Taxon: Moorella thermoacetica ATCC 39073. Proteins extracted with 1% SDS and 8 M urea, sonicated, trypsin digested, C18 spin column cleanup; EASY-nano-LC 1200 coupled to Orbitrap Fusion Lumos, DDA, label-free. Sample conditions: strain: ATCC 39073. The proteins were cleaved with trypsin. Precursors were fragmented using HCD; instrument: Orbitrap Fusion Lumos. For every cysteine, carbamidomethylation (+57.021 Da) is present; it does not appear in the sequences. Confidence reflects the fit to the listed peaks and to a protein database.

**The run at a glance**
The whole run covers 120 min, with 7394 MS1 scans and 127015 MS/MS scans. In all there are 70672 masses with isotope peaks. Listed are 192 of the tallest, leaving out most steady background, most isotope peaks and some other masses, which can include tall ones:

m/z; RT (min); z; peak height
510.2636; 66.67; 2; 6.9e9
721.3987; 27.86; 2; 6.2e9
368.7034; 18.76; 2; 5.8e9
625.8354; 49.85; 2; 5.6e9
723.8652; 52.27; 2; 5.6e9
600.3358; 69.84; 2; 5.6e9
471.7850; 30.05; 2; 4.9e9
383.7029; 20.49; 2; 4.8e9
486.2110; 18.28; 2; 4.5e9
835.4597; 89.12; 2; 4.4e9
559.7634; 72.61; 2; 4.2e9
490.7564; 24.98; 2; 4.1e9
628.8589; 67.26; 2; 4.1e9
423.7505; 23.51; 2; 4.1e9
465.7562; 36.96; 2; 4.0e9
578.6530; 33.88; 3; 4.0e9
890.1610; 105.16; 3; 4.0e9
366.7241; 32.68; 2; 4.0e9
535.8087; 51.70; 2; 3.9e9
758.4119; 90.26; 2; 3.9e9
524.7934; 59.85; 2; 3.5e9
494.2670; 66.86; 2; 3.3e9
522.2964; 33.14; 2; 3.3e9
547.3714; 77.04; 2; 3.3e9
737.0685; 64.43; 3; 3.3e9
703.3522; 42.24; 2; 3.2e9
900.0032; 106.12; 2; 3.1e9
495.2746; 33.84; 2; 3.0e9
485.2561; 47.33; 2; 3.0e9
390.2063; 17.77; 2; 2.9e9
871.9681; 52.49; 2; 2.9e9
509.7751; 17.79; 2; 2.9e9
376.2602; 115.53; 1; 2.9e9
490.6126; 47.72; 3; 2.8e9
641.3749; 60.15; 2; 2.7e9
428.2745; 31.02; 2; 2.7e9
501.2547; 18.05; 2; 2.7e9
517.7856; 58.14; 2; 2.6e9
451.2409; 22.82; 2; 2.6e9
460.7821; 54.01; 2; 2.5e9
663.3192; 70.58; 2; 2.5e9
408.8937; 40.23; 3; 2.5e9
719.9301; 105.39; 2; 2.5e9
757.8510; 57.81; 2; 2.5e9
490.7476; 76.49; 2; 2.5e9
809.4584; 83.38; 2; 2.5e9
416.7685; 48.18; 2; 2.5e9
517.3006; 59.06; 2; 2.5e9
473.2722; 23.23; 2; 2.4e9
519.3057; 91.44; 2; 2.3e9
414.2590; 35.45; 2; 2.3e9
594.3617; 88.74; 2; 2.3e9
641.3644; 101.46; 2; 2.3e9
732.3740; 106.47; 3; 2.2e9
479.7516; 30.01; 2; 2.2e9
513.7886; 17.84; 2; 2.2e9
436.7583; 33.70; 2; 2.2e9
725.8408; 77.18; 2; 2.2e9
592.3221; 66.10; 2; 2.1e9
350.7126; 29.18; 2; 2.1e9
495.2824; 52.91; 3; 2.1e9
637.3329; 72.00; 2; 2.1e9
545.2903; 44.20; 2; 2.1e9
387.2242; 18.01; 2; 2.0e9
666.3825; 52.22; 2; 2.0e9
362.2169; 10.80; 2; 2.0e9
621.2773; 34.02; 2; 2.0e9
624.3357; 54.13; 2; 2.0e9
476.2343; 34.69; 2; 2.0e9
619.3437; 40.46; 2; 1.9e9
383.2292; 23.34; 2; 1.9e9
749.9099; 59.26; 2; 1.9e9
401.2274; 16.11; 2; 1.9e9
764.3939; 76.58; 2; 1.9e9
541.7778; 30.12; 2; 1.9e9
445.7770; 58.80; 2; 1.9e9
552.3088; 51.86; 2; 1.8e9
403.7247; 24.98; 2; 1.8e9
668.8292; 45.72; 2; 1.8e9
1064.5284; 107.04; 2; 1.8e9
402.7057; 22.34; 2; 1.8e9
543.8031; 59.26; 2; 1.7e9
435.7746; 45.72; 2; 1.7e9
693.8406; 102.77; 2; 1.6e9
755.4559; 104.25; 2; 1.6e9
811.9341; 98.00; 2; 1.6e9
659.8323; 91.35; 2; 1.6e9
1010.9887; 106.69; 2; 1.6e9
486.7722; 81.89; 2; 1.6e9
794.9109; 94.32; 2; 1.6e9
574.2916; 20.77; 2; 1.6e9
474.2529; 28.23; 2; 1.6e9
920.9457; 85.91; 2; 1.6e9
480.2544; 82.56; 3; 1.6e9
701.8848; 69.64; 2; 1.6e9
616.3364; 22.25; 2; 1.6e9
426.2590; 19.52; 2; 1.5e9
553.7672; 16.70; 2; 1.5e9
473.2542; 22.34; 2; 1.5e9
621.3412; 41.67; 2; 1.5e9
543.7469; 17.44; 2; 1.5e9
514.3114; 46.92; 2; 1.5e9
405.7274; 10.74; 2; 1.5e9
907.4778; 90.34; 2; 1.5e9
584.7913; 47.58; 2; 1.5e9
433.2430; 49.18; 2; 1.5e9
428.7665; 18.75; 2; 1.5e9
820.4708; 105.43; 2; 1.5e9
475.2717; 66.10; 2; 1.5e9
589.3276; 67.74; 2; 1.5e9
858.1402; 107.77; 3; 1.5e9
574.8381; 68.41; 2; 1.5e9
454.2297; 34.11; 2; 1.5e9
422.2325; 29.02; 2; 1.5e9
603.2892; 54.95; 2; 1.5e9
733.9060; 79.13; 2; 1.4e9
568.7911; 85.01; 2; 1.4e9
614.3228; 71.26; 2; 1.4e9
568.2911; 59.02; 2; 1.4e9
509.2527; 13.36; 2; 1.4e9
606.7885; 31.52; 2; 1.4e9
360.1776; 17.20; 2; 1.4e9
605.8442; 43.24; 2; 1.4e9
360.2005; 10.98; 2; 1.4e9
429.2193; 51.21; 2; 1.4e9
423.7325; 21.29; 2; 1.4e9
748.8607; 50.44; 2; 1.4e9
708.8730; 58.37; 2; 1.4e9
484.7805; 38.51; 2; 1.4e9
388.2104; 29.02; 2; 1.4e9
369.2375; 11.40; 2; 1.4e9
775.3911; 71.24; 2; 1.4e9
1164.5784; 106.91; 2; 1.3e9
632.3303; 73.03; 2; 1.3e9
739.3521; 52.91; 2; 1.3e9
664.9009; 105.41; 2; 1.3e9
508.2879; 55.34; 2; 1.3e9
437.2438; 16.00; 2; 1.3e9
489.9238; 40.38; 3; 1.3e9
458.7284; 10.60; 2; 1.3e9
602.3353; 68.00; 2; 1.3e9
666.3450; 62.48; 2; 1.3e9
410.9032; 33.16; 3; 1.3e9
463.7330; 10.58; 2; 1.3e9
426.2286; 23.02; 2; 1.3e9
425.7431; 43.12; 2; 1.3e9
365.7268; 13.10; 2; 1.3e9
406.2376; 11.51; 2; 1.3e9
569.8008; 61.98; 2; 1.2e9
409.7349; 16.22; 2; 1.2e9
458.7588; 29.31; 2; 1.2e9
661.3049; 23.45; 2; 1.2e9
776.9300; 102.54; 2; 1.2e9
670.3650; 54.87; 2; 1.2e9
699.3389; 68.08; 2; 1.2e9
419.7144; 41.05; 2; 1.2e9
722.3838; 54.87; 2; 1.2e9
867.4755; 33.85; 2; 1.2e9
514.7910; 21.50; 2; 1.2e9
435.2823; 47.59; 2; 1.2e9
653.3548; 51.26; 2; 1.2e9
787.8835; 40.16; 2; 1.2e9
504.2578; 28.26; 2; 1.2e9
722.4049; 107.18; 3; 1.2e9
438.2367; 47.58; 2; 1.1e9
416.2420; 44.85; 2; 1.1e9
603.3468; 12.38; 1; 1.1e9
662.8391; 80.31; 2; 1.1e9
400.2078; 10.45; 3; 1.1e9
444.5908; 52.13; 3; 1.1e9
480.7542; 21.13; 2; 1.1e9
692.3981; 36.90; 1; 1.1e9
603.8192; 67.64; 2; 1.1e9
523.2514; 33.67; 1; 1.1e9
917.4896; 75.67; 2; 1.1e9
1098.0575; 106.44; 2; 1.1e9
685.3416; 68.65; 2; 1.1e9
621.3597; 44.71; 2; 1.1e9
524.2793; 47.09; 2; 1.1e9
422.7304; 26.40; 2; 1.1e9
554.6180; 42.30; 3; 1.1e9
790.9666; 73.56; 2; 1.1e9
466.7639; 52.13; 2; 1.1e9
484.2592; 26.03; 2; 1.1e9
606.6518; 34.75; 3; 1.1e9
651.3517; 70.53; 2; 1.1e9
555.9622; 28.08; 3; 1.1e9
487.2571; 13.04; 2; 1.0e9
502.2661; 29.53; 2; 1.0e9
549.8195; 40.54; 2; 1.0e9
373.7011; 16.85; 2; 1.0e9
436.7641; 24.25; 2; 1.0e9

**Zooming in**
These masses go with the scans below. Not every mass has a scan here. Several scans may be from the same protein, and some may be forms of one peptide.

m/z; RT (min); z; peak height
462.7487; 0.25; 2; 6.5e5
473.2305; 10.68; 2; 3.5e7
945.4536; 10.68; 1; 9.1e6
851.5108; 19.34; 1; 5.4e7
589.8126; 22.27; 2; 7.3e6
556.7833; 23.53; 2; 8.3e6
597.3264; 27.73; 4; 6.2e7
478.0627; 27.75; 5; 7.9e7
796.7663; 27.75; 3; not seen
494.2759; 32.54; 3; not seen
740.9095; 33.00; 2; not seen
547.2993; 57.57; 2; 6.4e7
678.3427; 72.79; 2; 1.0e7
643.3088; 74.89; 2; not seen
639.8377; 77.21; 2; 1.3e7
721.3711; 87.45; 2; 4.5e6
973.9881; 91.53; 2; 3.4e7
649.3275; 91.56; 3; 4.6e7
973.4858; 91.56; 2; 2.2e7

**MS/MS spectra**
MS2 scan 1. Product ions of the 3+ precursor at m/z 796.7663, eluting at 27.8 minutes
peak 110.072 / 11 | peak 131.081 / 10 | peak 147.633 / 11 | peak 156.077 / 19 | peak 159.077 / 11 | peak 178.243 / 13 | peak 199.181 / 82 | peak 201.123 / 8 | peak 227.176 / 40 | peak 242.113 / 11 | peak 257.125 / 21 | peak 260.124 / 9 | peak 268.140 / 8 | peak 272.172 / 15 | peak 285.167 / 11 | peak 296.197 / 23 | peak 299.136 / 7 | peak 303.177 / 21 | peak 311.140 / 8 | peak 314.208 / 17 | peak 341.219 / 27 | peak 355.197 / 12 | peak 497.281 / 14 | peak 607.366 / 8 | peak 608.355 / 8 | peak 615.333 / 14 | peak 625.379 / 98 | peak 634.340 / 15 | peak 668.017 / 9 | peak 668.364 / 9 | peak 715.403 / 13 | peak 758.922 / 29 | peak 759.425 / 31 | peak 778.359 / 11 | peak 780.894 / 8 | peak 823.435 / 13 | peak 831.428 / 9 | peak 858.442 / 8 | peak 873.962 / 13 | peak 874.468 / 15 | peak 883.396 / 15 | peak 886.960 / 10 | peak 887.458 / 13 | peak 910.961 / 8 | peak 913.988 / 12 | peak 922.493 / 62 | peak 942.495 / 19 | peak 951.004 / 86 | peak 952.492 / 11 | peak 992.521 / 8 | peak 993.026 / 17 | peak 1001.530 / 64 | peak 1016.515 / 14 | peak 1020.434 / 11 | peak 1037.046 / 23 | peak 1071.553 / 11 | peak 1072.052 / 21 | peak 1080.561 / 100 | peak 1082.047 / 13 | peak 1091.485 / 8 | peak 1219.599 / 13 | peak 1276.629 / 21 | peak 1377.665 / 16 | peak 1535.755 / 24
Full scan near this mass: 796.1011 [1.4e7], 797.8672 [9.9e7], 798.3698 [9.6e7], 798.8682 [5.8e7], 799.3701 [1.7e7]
Fragment assignments:
341.219 → y3
625.379 → y5
715.403 → y12(2+)
758.922 → y13(2+)
823.435 → y14(2+)
873.962 → y15(2+)
922.493 → y16(2+)
951.004 → y17(2+)
1001.530 → y18(2+)
1037.046 → y19(2+)
1080.561 → y20(2+)
227.176 → b2
314.208 → b3
608.355 → y5-17
913.988 → y16-17(2+)
942.495 → y17-17(2+)
992.521 → y18-18(2+)
1071.553 → y20-18(2+)
296.197 → b3-18
199.181 → a2
131.081 → int SA-28
159.077 → int SA
201.123 → int LS
242.113 → int SAT-18
260.124 → int SAT
285.167 → int QR
110.072 → H immonium
759.425 → y13(2+) isotope
874.468 → y15(2+) isotope
993.026 → y18-18(2+) isotope
1072.052 → y20-18(2+) isotope
Top hit: LLSATGPTESHVLRPSDQRPPK as its M+2 isotope
Probability: 0.99
Protein: 4Fe-4S ferredoxin, iron-sulfur binding protein (Moth_1194, Q2RJ81)

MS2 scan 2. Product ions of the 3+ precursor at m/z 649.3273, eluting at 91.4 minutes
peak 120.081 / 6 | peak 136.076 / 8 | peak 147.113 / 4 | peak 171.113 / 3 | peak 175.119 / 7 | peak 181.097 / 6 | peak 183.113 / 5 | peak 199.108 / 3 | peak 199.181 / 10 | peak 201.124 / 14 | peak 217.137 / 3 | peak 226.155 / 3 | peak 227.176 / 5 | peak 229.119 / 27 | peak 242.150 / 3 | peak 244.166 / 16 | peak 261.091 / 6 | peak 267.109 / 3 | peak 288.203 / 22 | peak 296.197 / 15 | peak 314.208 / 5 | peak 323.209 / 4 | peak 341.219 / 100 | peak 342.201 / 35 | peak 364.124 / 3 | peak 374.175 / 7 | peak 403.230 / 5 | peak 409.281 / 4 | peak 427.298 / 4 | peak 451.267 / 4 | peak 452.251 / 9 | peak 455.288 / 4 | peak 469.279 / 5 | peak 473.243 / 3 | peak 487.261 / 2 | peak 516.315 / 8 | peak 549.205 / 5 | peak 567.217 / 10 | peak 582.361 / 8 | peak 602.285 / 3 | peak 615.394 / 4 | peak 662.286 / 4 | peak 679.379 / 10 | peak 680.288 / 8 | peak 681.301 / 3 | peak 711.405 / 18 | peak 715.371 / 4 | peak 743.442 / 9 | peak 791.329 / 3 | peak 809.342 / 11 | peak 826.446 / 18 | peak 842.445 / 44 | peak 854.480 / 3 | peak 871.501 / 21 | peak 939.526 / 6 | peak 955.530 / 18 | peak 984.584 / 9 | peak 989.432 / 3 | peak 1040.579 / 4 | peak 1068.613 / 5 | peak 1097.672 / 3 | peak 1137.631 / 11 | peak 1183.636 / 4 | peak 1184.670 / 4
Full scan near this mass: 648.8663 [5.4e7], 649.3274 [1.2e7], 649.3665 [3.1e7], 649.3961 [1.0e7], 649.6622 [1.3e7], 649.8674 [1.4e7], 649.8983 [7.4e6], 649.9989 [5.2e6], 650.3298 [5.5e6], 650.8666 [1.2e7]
Fragment assignments:
175.119 → y1
288.203 → y2
403.230 → y3
516.315 → y4
679.379 → y5
826.446 → y6
939.526 → y7
1040.579 → y8
1137.631 → y9
267.109 → b2
567.217 → b5
809.342 → b7
364.124 → b3-18
549.205 → b5-18
662.286 → b6-18
791.329 → b7-18
989.432 → b9-18
120.081 → F immonium
136.076 → Y immonium
Top hit: EHDANIEPTIFYLDIR
Probability: 0.99
Protein: 4Fe-4S ferredoxin, iron-sulfur binding protein (Moth_1194, Q2RJ81)
Probable co-eluting peptide: LDLLMEIQPPK (2+, m/z 648.87): y1 147.113, b2 229.119, y2 244.166, y3 341.219, b3 342.201, b4 455.288, y4 469.279, y5 582.361, y6 711.405, b6 715.371, y7 842.445, y8 955.530, y9 1068.613, y10 1183.636

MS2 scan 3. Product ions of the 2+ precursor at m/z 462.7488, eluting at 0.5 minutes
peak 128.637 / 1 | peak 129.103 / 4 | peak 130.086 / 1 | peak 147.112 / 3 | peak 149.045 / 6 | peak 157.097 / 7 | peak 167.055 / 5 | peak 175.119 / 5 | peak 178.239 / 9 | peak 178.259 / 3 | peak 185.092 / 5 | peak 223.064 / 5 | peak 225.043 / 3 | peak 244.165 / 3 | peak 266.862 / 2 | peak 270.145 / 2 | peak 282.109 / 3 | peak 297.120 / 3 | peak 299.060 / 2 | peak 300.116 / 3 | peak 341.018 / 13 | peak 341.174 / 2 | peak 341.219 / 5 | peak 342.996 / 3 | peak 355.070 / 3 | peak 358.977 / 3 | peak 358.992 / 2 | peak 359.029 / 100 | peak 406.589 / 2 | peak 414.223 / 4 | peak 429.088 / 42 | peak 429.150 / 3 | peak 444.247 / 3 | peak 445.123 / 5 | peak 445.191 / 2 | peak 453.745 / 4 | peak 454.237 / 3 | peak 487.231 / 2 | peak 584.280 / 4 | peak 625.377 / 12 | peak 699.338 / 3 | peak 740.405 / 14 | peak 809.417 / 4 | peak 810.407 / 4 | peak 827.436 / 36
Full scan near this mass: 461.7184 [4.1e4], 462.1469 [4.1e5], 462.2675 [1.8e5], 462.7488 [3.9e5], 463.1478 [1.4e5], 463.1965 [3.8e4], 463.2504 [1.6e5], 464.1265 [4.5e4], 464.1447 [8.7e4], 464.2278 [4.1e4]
Fragment assignments:
147.112 → y1
244.165 → y2
341.219 → y3
625.377 → y5
740.405 → y6
827.436 → y7
414.223 → y7(2+)
185.092 → b2
300.116 → b3
584.280 → b5
129.103 → y1-18
130.086 → y1-17
809.417 → y7-18
810.407 → y7-17
282.109 → b3-18
157.097 → a2
453.745 → precursor-18(2+)
454.237 → precursor-17(2+)
Top hit: PSDQRPPK
Probability: 0.99
Protein: 4Fe-4S ferredoxin, iron-sulfur binding protein (Moth_1194, Q2RJ81)

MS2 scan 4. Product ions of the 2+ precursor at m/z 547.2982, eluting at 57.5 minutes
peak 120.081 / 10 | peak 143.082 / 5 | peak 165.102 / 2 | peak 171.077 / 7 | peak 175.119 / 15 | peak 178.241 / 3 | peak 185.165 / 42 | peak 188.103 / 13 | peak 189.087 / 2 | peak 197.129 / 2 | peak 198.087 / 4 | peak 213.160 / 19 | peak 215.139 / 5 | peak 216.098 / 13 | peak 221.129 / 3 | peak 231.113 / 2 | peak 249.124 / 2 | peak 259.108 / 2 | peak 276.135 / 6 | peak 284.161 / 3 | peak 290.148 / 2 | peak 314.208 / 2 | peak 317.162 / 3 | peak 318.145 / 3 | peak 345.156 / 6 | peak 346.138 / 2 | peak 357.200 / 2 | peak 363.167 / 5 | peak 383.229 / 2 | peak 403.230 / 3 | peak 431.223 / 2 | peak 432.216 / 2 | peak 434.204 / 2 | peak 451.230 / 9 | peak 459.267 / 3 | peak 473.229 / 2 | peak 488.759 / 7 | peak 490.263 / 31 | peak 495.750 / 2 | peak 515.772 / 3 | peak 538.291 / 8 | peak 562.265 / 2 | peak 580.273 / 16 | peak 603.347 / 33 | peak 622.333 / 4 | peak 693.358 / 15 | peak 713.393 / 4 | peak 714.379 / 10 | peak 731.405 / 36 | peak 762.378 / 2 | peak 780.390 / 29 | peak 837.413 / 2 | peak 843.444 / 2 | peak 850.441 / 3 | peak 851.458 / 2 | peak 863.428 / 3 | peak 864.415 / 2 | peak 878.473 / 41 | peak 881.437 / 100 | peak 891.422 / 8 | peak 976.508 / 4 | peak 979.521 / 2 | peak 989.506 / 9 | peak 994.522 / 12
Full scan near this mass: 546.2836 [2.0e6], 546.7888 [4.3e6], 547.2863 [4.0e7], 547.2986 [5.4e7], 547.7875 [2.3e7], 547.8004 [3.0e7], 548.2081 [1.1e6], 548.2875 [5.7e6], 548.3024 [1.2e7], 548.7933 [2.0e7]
Fragment assignments:
175.119 → y1
451.230 → y3
580.273 → y4
693.358 → y5
780.390 → y6
881.437 → y7
994.522 → y8
213.160 → b2
314.208 → b3
434.204 → y3-17
562.265 → y4-18
762.378 → y6-18
863.428 → y7-18
864.415 → y7-17
432.216 → y7-18(2+)
976.508 → y8-18
488.759 → y8-18(2+)
383.229 → b4-18
185.165 → a2
538.291 → precursor-18(2+)
171.077 → int TS-18
189.087 → int TS
197.129 → int LT-18
215.139 → int LT
120.081 → F immonium
Top hit: VLTSLEFER
Probability: 0.99
Protein: 4Fe-4S ferredoxin, iron-sulfur binding protein (Moth_1194, Q2RJ81)

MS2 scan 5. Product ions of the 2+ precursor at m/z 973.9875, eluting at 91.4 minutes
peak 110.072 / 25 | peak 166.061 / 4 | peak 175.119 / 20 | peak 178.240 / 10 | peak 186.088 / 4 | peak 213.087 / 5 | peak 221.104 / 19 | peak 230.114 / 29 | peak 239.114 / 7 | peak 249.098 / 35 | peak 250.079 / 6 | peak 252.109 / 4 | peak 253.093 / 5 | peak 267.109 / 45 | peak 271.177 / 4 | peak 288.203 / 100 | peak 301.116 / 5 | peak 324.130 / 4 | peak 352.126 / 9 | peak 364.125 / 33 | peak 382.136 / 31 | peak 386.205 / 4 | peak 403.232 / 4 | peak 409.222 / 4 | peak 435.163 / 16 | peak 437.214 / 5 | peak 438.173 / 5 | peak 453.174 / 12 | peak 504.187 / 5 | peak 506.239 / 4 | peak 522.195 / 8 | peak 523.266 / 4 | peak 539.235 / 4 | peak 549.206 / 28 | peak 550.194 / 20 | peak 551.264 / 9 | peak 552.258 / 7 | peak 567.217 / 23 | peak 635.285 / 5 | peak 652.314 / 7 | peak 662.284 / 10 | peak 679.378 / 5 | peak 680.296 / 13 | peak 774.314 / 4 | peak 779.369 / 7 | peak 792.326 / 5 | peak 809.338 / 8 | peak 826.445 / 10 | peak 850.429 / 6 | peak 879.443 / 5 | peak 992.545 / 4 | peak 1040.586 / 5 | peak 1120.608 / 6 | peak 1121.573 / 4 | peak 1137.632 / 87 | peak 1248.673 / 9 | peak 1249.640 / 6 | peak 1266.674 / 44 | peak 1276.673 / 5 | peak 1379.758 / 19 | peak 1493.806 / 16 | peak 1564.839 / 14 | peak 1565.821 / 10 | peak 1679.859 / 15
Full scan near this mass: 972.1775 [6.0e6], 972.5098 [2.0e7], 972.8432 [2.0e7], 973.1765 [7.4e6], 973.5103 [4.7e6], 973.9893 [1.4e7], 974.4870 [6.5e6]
Fragment assignments:
175.119 → y1
288.203 → y2
403.232 → y3
679.378 → y5
826.445 → y6
1040.586 → y8
1137.632 → y9
1266.674 → y10
1379.758 → y11
1493.806 → y12
1564.839 → y13
1679.859 → y14
267.109 → b2
382.136 → b3
453.174 → b4
567.217 → b5
680.296 → b6
809.338 → b7
271.177 → y2-17
386.205 → y3-17
1120.608 → y9-17
1248.673 → y10-18
1249.640 → y10-17
249.098 → b2-18
364.125 → b3-18
435.163 → b4-18
549.206 → b5-18
550.194 → b5-17
662.284 → b6-18
552.258 → b10-17(2+)
239.114 → a2
186.088 → int AN
253.093 → int HD
301.116 → int DAN
324.130 → int HDA
438.173 → int HDAN
110.072 → H immonium
Top hit: EHDANIEPTIFYLDIR as its M+1 isotope
Probability: 0.99
Protein: 4Fe-4S ferredoxin, iron-sulfur binding protein (Moth_1194, Q2RJ81)

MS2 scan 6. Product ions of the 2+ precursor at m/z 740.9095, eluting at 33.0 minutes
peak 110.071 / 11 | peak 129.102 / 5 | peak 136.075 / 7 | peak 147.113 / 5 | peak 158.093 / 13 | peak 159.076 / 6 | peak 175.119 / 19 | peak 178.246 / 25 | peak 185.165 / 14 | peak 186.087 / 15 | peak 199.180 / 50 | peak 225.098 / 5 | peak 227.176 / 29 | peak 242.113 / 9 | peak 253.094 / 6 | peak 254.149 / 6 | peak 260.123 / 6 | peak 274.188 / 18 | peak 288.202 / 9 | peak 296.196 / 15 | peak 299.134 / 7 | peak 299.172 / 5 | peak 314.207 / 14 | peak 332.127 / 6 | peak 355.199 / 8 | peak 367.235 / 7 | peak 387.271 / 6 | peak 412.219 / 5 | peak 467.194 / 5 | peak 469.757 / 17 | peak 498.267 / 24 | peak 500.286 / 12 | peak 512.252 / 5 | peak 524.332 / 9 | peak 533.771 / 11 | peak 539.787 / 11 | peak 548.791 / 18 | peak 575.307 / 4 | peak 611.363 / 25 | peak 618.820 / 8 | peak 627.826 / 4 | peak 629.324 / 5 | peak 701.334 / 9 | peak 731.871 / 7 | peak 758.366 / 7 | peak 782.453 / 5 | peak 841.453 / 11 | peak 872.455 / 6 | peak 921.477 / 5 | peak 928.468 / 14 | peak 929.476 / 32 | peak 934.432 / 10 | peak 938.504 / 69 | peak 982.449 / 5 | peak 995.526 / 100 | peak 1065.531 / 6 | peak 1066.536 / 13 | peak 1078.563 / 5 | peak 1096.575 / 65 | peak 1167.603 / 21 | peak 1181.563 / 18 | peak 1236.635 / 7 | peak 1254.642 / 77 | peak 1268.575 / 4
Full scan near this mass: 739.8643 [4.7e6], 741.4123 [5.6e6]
Fragment assignments:
175.119 → y1
288.202 → y2
387.271 → y3
524.332 → y4
611.363 → y5
841.453 → y7
938.504 → y8
469.757 → y8(2+)
995.526 → y9
498.267 → y9(2+)
1096.575 → y10
548.791 → y10(2+)
1167.603 → y11
1254.642 → y12
627.826 → y12(2+)
227.176 → b2
314.207 → b3
158.093 → y1-17
921.477 → y8-17
1078.563 → y10-18
539.787 → y10-18(2+)
575.307 → y11-18(2+)
1236.635 → y12-18
618.820 → y12-18(2+)
296.196 → b3-18
367.235 → b4-18
199.180 → a2
159.076 → int SA
225.098 → int SH
242.113 → int SAT-18
260.123 → int SAT
110.071 → H immonium
Top hit: LLSATGPTESHVLR
Probability: 0.99
Protein: 4Fe-4S ferredoxin, iron-sulfur binding protein (Moth_1194, Q2RJ81)

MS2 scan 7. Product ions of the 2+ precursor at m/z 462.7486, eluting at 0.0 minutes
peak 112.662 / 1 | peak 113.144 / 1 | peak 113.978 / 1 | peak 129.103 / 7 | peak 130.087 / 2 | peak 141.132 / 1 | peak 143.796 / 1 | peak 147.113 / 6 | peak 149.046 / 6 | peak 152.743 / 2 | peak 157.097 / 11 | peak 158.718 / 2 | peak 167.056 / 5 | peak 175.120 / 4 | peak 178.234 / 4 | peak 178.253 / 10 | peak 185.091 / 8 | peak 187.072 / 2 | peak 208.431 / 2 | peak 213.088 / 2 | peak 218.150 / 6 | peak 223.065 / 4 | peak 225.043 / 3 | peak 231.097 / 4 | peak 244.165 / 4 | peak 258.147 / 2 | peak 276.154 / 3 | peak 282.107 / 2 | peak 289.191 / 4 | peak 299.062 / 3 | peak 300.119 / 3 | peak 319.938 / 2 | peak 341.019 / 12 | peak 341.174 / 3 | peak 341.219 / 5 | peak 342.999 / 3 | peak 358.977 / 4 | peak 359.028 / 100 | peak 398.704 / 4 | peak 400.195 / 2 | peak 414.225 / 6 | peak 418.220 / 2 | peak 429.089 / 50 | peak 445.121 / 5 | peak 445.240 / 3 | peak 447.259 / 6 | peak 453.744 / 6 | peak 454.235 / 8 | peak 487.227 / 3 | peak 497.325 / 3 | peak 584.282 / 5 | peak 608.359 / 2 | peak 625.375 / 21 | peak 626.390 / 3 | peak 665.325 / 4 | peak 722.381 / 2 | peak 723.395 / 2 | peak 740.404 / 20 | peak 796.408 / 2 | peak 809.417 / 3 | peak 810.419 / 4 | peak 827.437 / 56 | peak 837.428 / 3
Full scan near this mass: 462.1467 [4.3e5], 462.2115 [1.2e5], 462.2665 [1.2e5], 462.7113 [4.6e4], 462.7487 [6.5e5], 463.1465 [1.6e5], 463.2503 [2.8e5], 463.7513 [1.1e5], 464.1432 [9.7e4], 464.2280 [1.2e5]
The same precursor as scan 3 and at about the same time. Recurring here: that scan's b5, y1, y2, y3, y5, y6, y7 and y7(2+).
Fragment assignments:
147.113 → y1
244.165 → y2
341.219 → y3
497.325 → y4
625.375 → y5
740.404 → y6
827.437 → y7
414.225 → y7(2+)
185.091 → b2
300.119 → b3
584.282 → b5
341.174 → b6(2+)
129.103 → y1-18
130.087 → y1-17
608.359 → y5-17
722.381 → y6-18
809.417 → y7-18
810.419 → y7-17
282.107 → b3-18
157.097 → a2
453.744 → precursor-18(2+)
454.235 → precursor-17(2+)
400.195 → int DQR
487.227 → int SDQR
Top hit: PSDQRPPK
Probability: 0.99
Protein: 4Fe-4S ferredoxin, iron-sulfur binding protein (Moth_1194, Q2RJ81)

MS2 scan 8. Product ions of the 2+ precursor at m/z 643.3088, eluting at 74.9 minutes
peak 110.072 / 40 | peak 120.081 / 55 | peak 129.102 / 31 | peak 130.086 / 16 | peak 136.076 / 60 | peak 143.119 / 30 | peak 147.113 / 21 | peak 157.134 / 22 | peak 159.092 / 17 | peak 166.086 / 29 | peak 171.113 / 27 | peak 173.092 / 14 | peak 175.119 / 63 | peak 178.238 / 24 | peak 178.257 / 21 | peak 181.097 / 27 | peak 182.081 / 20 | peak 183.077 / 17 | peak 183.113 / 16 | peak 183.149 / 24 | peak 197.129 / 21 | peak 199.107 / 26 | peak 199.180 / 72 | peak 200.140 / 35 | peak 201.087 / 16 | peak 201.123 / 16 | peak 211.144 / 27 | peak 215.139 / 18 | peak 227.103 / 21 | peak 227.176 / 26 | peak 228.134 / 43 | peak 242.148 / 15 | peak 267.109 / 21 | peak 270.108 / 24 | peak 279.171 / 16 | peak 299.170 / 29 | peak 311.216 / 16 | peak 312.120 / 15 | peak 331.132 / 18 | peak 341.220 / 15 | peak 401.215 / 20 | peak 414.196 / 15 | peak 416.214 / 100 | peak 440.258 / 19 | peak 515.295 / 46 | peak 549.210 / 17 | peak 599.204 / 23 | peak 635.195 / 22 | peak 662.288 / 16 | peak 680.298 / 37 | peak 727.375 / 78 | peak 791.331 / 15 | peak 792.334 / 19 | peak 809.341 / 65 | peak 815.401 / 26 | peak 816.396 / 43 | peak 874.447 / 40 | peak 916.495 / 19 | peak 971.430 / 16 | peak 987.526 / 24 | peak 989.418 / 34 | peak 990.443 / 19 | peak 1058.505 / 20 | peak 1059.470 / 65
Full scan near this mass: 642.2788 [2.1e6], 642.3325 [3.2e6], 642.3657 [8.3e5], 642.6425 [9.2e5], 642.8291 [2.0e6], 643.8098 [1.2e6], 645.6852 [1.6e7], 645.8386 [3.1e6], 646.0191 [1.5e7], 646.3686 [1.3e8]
Against scan 2, this peptide measures about 660.36 Da lighter. Recurring here: scan 2's b2 and b7. Shifted by that mass: scan 2's y6 to 166.086 (y1 here), y7 to 279.171 (y2 here).
Fragment assignments:
166.086 → y1
279.171 → y2
267.109 → b2
680.298 → b6
809.341 → b7
549.210 → b5-18
662.288 → b6-18
791.331 → b7-18
110.072 → H immonium
120.081 → F immonium
Top hit: EHDANIEPTIF
Probability: 0.85
Next best: none of these (prob. 0.15)
Protein: 4Fe-4S ferredoxin, iron-sulfur binding protein (Moth_1194, Q2RJ81)

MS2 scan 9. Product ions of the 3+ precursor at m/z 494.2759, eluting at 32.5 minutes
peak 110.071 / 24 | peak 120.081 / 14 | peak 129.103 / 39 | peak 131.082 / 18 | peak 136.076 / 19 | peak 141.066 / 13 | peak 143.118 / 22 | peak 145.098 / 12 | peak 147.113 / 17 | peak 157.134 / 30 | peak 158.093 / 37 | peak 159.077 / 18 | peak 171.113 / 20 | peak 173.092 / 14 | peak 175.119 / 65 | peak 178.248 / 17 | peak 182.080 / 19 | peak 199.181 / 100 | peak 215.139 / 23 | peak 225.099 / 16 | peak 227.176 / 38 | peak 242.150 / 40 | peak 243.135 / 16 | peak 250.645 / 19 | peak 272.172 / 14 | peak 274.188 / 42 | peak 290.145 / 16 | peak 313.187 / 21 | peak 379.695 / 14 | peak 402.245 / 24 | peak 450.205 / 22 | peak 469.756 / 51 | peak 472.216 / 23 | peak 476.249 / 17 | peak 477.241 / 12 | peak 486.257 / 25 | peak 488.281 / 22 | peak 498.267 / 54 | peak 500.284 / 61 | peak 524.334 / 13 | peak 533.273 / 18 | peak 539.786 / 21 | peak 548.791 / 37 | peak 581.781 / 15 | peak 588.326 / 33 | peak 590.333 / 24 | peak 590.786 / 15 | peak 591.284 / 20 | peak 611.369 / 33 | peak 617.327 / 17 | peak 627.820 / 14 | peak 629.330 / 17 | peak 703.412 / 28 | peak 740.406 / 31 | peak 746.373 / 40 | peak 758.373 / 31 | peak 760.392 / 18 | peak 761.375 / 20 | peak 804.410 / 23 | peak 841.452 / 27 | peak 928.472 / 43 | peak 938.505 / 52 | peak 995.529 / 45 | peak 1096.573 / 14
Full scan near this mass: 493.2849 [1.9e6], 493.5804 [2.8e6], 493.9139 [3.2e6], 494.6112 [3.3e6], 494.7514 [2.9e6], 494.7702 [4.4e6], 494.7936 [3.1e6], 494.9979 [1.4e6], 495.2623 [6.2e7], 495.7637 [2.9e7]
Same neutral mass as scan 6, at another charge and at about the same time. Shared peaks include that scan's y7, y8, y8(2+), y9, y9(2+), y10, y10(2+) and y12(2+).
Fragment assignments:
175.119 → y1
524.334 → y4
611.369 → y5
740.406 → y6
841.452 → y7
938.505 → y8
469.756 → y8(2+)
995.529 → y9
498.267 → y9(2+)
1096.573 → y10
548.791 → y10(2+)
627.820 → y12(2+)
227.176 → b2
158.093 → y1-17
539.786 → y10-18(2+)
199.181 → a2
110.071 → H immonium
Top hit: LLSATGPTESHVLR
Probability: 0.99
Protein: 4Fe-4S ferredoxin, iron-sulfur binding protein (Moth_1194, Q2RJ81)

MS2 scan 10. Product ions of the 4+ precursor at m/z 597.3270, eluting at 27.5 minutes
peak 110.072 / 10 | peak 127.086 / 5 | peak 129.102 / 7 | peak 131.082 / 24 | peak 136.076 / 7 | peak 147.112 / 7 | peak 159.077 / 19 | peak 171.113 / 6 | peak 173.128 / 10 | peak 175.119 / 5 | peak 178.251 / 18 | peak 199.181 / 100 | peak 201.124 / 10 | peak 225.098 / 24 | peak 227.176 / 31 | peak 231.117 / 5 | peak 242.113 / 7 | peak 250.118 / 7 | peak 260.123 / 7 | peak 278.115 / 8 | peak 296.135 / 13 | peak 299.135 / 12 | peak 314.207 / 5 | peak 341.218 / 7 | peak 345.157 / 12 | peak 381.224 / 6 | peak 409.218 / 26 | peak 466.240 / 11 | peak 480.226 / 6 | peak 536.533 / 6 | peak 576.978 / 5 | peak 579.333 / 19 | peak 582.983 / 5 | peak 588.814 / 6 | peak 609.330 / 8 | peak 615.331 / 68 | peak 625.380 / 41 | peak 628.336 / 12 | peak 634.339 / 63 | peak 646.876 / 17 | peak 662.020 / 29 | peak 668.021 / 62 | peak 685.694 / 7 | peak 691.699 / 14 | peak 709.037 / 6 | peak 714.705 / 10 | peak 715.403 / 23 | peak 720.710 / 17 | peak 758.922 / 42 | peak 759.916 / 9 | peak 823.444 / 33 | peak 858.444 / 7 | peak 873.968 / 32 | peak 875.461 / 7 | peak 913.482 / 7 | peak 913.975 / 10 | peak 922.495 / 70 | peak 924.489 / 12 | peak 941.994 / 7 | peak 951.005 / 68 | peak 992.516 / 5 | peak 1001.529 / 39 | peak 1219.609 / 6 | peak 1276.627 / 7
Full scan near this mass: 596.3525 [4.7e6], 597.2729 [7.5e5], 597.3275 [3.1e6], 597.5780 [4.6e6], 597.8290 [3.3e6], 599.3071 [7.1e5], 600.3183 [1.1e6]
Compared with scan 9, this peptide measures about 905.47 Da heavier. The peaks in common include that scan's b2. Moved by the same mass, divided by the ion's charge: that scan's y8(2+) to 922.495 (y16(2+) here), y9(2+) to 951.005 (y17(2+) here), y10(2+) to 1001.529 (y18(2+) here).
Fragment assignments:
147.112 → y1
341.218 → y3
171.113 → y3(2+)
625.380 → y5
924.489 → y8
646.876 → y11(2+)
715.403 → y12(2+)
758.922 → y13(2+)
823.444 → y14(2+)
873.968 → y15(2+)
582.983 → y15(3+)
922.495 → y16(2+)
615.331 → y16(3+)
951.005 → y17(2+)
634.339 → y17(3+)
1001.529 → y18(2+)
668.021 → y18(3+)
691.699 → y19(3+)
720.710 → y20(3+)
227.176 → b2
314.207 → b3
129.102 → y1-18
913.482 → y16-18(2+)
913.975 → y16-17(2+)
941.994 → y17-18(2+)
992.516 → y18-18(2+)
199.181 → a2
131.082 → int SA-28
159.077 → int SA
173.128 → int LS-28
201.124 → int LS
225.098 → int SH
242.113 → int SAT-18
260.123 → int SAT
110.072 → H immonium
Top hit: LLSATGPTESHVLRPSDQRPPK
Probability: 0.99
Protein: 4Fe-4S ferredoxin, iron-sulfur binding protein (Moth_1194, Q2RJ81)

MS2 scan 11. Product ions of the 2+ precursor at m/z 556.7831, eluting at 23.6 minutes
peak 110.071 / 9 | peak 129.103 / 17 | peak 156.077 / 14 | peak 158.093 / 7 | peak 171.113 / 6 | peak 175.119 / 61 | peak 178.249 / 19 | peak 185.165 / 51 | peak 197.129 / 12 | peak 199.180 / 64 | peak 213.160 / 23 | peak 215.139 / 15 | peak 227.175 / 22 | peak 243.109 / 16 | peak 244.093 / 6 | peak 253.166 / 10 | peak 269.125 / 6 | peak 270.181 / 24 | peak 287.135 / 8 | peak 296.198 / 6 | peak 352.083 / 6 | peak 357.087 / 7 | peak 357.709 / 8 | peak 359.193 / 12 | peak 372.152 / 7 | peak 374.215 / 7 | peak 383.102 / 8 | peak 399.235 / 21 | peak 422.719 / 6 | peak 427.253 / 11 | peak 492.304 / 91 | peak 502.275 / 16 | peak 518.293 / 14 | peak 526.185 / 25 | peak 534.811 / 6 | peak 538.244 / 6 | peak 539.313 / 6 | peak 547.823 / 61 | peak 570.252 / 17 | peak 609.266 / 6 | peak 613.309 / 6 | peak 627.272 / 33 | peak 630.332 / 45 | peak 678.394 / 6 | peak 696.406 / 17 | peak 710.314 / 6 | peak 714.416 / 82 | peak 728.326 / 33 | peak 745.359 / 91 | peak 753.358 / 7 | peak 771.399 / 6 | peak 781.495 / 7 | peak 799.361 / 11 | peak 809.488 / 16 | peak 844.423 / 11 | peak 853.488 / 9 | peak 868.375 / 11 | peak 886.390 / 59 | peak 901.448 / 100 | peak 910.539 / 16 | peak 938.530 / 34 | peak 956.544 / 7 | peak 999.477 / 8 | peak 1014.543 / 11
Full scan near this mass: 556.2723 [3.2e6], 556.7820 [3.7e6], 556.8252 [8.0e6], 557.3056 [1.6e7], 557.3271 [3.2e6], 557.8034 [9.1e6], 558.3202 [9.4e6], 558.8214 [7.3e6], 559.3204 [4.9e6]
Compared with scan 6, the neutral mass is about 368.25 Da lighter. Recurring here: that scan's b2. Moved by the same mass: scan 6's y4 to 156.077 (y1 here), y5 to 243.109 (y2 here), y8 to 570.252 (y5 here), y9 to 627.272 (y6 here), y10 to 728.326 (y7 here).
Fragment assignments:
156.077 → y1
243.109 → y2
372.152 → y3
570.252 → y5
627.272 → y6
728.326 → y7
799.361 → y8
886.390 → y9
999.477 → y10
227.175 → b2
609.266 → y6-18
710.314 → y7-18
868.375 → y9-18
296.198 → b3-18
199.180 → a2
110.071 → H immonium
Top hit: LLSATGPTESH
Probability: 0.99
Protein: 4Fe-4S ferredoxin, iron-sulfur binding protein (Moth_1194, Q2RJ81)

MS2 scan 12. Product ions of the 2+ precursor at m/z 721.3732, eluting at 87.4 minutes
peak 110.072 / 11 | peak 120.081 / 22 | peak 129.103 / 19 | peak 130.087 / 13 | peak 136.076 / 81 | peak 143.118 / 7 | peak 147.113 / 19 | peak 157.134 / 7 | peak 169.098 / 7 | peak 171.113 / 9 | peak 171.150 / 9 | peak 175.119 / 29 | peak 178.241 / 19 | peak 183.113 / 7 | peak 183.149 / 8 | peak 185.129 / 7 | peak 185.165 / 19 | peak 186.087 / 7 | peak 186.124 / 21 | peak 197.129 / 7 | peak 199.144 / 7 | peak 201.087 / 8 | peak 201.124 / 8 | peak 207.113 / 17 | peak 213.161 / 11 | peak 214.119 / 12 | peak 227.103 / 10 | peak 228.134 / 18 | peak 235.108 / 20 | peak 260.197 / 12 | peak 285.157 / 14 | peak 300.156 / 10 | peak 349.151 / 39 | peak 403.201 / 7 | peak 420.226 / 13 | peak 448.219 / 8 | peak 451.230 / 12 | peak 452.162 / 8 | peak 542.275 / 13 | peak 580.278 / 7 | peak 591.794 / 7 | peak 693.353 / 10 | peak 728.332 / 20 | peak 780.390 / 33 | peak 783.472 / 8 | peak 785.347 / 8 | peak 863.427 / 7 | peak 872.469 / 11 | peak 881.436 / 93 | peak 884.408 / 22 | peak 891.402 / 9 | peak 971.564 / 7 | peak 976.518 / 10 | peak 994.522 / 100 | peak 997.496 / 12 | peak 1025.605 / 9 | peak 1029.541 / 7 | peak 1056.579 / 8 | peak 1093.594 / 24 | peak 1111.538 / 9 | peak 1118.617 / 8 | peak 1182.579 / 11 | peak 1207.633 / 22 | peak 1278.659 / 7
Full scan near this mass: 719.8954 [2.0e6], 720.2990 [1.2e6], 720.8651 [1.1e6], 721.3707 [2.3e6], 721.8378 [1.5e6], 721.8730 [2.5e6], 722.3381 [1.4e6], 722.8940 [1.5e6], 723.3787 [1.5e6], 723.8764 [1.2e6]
Against scan 4, this peptide measures about 348.15 Da heavier. Shared peaks include that scan's y1, y3, y4, y5, y6, y7 and y8.
Fragment assignments:
175.119 → y1
451.230 → y3
580.278 → y4
693.353 → y5
780.390 → y6
881.436 → y7
994.522 → y8
1093.594 → y9
1207.633 → y10
1278.659 → y11
235.108 → b2
349.151 → b3
448.219 → b4
863.427 → y7-18
976.518 → y8-18
207.113 → a2
420.226 → a4
183.113 → int SL-18
185.165 → int VL-28
186.087 → int AN
186.124 → int NV-28
201.124 → int SL
213.161 → int VL
214.119 → int NV
285.157 → int ANV
120.081 → F immonium
136.076 → Y immonium
Top hit: YANVLTSLEFER
Probability: 0.99
Protein: 4Fe-4S ferredoxin, iron-sulfur binding protein (Moth_1194, Q2RJ81)

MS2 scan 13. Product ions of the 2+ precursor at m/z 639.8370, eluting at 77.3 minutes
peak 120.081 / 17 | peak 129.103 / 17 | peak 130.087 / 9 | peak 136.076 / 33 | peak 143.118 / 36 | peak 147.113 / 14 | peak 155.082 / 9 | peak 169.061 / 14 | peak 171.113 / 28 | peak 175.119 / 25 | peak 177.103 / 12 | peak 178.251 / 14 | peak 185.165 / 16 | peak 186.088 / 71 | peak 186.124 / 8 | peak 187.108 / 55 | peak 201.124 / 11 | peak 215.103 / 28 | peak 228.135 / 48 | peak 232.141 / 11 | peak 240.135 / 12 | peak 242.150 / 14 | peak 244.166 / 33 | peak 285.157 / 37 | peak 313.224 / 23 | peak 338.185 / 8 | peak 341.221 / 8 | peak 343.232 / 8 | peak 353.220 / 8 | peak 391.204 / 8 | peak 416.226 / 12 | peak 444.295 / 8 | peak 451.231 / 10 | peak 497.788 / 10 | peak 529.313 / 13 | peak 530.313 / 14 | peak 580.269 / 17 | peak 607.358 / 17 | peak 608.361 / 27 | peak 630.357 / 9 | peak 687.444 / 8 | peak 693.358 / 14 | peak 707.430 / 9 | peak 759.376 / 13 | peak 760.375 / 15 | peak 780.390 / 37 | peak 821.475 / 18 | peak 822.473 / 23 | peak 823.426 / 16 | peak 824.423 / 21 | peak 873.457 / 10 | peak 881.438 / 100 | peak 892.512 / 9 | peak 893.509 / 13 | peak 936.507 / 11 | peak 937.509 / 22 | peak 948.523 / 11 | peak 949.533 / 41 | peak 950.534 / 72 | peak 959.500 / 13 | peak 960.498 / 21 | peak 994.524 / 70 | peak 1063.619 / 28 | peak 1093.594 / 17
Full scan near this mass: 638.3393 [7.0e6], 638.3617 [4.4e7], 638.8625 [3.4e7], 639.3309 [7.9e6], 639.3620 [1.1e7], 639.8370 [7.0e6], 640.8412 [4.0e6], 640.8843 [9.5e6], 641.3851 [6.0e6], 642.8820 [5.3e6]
Compared with scan 12, the neutral mass is about 163.07 Da lighter. Recurring here: that scan's y1, y3, y4, y5, y6, y7, y8 and y9.
Fragment assignments:
175.119 → y1
451.231 → y3
580.269 → y4
693.358 → y5
780.390 → y6
881.438 → y7
994.524 → y8
1093.594 → y9
186.088 → b2
285.157 → b3
169.061 → b2-17
120.081 → F immonium
Top hit: ANVLTSLEFER
Probability: 0.99
Protein: 4Fe-4S ferredoxin, iron-sulfur binding protein (Moth_1194, Q2RJ81)

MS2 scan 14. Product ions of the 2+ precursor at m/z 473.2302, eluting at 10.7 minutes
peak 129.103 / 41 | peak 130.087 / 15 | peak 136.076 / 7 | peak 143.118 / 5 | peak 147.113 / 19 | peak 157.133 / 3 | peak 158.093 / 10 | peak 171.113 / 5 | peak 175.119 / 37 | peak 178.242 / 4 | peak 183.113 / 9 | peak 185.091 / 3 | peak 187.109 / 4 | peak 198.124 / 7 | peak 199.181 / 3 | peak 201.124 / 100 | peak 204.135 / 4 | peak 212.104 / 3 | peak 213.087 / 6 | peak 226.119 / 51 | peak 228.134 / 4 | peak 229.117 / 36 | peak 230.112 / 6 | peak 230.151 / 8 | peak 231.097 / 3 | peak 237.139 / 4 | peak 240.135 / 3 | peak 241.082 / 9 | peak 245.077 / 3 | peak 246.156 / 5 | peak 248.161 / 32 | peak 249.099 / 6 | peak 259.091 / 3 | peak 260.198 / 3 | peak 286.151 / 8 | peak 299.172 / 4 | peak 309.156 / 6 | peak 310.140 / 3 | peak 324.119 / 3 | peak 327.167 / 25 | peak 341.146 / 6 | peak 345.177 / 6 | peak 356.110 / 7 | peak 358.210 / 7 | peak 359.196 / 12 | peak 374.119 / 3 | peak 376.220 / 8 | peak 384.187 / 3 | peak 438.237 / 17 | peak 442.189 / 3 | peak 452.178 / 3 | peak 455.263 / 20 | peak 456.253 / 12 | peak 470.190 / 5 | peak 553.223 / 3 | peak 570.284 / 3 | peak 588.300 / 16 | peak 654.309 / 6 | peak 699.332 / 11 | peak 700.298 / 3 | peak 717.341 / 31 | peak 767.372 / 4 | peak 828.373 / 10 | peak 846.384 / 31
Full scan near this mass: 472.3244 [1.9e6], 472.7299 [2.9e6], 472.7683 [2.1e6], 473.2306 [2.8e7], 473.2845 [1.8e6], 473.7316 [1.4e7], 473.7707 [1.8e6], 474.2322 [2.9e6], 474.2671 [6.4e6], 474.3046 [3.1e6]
Fragment assignments:
147.113 → y1
248.161 → y2
376.220 → y3
237.139 → y4(2+)
588.300 → y5
717.341 → y6
846.384 → y7
229.117 → b2
129.103 → y1-18
130.087 → y1-17
230.151 → y2-18
358.210 → y3-18
359.196 → y3-17
455.263 → y4-18
228.134 → y4-18(2+)
570.284 → y5-18
699.332 → y6-18
828.373 → y7-18
201.124 → a2
185.091 → int DP-28
198.124 → int PQ-28
212.104 → int QT-18
213.087 → int DP
226.119 → int PQ
230.112 → int QT
231.097 → int EE-28
241.082 → int EE-18
245.077 → int ED
259.091 → int EE
309.156 → int PQT-18
327.167 → int PQT
341.146 → int DPQ
356.110 → int EED-18
374.119 → int EED
470.190 → int EDPQ
Top hit: VEEDPQTK
Probability: 0.99
Protein: 4Fe-4S ferredoxin, iron-sulfur binding protein (Moth_1194, Q2RJ81)

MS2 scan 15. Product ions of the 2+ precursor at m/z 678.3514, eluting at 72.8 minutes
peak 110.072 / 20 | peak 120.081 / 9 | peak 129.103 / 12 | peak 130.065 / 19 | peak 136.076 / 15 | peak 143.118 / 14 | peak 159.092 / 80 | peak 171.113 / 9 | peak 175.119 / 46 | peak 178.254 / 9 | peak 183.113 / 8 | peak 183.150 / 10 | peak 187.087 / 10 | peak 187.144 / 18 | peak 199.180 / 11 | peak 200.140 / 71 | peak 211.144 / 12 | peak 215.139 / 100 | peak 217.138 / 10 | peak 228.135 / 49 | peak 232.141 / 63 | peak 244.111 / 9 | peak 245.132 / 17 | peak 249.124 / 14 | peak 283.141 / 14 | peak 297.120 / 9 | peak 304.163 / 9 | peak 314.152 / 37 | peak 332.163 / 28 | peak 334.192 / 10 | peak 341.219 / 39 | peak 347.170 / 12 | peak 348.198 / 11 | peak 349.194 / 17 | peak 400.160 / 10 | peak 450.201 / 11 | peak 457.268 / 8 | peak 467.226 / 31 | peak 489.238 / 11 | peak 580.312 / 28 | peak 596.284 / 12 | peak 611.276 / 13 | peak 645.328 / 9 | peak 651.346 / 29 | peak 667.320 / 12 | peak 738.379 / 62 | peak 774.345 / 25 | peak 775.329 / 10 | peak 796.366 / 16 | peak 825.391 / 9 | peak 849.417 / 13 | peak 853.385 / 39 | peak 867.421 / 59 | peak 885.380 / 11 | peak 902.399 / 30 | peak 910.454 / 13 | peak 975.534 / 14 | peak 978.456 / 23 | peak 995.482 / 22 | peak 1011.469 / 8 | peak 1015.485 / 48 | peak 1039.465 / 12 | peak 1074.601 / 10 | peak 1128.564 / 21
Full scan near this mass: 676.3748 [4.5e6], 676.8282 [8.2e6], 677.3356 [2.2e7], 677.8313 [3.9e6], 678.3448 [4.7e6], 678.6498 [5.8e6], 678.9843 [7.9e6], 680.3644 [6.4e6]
Fragment assignments:
175.119 → y1
232.141 → y2
347.170 → y3
611.276 → y5
774.345 → y6
902.399 → y7
1015.485 → y8
1128.564 → y9
228.135 → b2
341.219 → b3
885.380 → y7-17
200.140 → a2
136.076 → Y immonium
Top hit: NLIIQYYTDGR
Probability: 0.99
Protein: 4Fe-4S ferredoxin, iron-sulfur binding protein (Moth_1194, Q2RJ81)

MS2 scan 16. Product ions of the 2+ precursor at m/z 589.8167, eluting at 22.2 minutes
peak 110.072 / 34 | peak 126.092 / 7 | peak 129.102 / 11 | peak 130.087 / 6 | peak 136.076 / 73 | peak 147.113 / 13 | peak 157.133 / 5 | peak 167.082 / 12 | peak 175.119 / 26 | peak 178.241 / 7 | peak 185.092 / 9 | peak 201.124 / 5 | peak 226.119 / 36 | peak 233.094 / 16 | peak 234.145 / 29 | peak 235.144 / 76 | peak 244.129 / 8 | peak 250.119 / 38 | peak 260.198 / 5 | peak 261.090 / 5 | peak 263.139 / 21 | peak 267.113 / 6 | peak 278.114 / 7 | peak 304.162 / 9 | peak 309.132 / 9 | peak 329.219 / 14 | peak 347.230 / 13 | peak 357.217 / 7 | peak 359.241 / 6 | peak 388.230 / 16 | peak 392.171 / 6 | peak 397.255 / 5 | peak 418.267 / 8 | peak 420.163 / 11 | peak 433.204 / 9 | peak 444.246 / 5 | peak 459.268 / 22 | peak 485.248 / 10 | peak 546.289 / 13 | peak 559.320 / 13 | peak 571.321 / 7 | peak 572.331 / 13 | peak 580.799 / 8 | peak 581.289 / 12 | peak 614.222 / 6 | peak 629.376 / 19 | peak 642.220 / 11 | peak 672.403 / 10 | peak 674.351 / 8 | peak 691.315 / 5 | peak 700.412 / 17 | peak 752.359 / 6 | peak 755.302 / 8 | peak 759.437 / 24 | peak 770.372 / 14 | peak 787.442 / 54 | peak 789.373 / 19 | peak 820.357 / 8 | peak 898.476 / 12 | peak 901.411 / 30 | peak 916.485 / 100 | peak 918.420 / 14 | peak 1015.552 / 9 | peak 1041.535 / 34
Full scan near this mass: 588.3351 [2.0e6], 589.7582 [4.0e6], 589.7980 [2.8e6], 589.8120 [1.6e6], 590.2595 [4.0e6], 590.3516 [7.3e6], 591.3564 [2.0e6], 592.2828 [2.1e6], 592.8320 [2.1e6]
Fragment assignments:
175.119 → y1
388.230 → y4
459.268 → y5
629.376 → y6
700.412 → y7
787.442 → y8
916.485 → y9
1015.552 → y10
263.139 → b2
898.476 → y9-18
235.144 → a2
126.092 → K(ac)-17 immonium
136.076 → Y immonium
Top hit: YVESAK[Acetyl]AGGVR
Probability: 0.90
Protein: 4Fe-4S ferredoxin, iron-sulfur binding protein (Moth_1194, Q2RJ81)

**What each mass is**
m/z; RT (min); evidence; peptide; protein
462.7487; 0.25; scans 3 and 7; PSDQRPPK; 4Fe-4S ferredoxin, iron-sulfur binding protein (Q2RJ81)
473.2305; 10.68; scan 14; VEEDPQTK; 4Fe-4S ferredoxin, iron-sulfur binding protein (Q2RJ81)
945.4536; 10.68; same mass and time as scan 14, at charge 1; VEEDPQTK; 4Fe-4S ferredoxin, iron-sulfur binding protein (Q2RJ81)
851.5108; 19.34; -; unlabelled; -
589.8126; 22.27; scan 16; YVESAK[Acetyl]AGGVR; 4Fe-4S ferredoxin, iron-sulfur binding protein (Q2RJ81)
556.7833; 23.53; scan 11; LLSATGPTESH; 4Fe-4S ferredoxin, iron-sulfur binding protein (Q2RJ81)
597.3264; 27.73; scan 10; LLSATGPTESHVLRPSDQRPPK; 4Fe-4S ferredoxin, iron-sulfur binding protein (Q2RJ81)
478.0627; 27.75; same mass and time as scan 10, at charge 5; LLSATGPTESHVLRPSDQRPPK; 4Fe-4S ferredoxin, iron-sulfur binding protein (Q2RJ81)
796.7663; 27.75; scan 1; LLSATGPTESHVLRPSDQRPPK as its M+2 isotope; 4Fe-4S ferredoxin, iron-sulfur binding protein (Q2RJ81)
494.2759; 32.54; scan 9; LLSATGPTESHVLR; 4Fe-4S ferredoxin, iron-sulfur binding protein (Q2RJ81)
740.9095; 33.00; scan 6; LLSATGPTESHVLR; 4Fe-4S ferredoxin, iron-sulfur binding protein (Q2RJ81)
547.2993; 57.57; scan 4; VLTSLEFER; 4Fe-4S ferredoxin, iron-sulfur binding protein (Q2RJ81)
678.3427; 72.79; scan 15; NLIIQYYTDGR; 4Fe-4S ferredoxin, iron-sulfur binding protein (Q2RJ81)
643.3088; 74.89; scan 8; EHDANIEPTIF; 4Fe-4S ferredoxin, iron-sulfur binding protein (Q2RJ81)
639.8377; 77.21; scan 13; ANVLTSLEFER; 4Fe-4S ferredoxin, iron-sulfur binding protein (Q2RJ81)
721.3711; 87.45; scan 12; YANVLTSLEFER; 4Fe-4S ferredoxin, iron-sulfur binding protein (Q2RJ81)
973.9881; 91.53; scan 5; EHDANIEPTIFYLDIR as its M+1 isotope; 4Fe-4S ferredoxin, iron-sulfur binding protein (Q2RJ81)
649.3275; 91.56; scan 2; EHDANIEPTIFYLDIR; 4Fe-4S ferredoxin, iron-sulfur binding protein (Q2RJ81)
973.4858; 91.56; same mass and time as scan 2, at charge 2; EHDANIEPTIFYLDIR; 4Fe-4S ferredoxin, iron-sulfur binding protein (Q2RJ81)

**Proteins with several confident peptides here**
- Scans 1, 2, 3, 4, 5, 6, 7, 8, 9, 10, 11, 12, 13, 14, 15 and 16: 12 peptides of 4Fe-4S ferredoxin, iron-sulfur binding protein (Moth_1194, Q2RJ81). These scans cover residues 686-719, 757-772, 781-791 and 800-818 of its 1487 residues.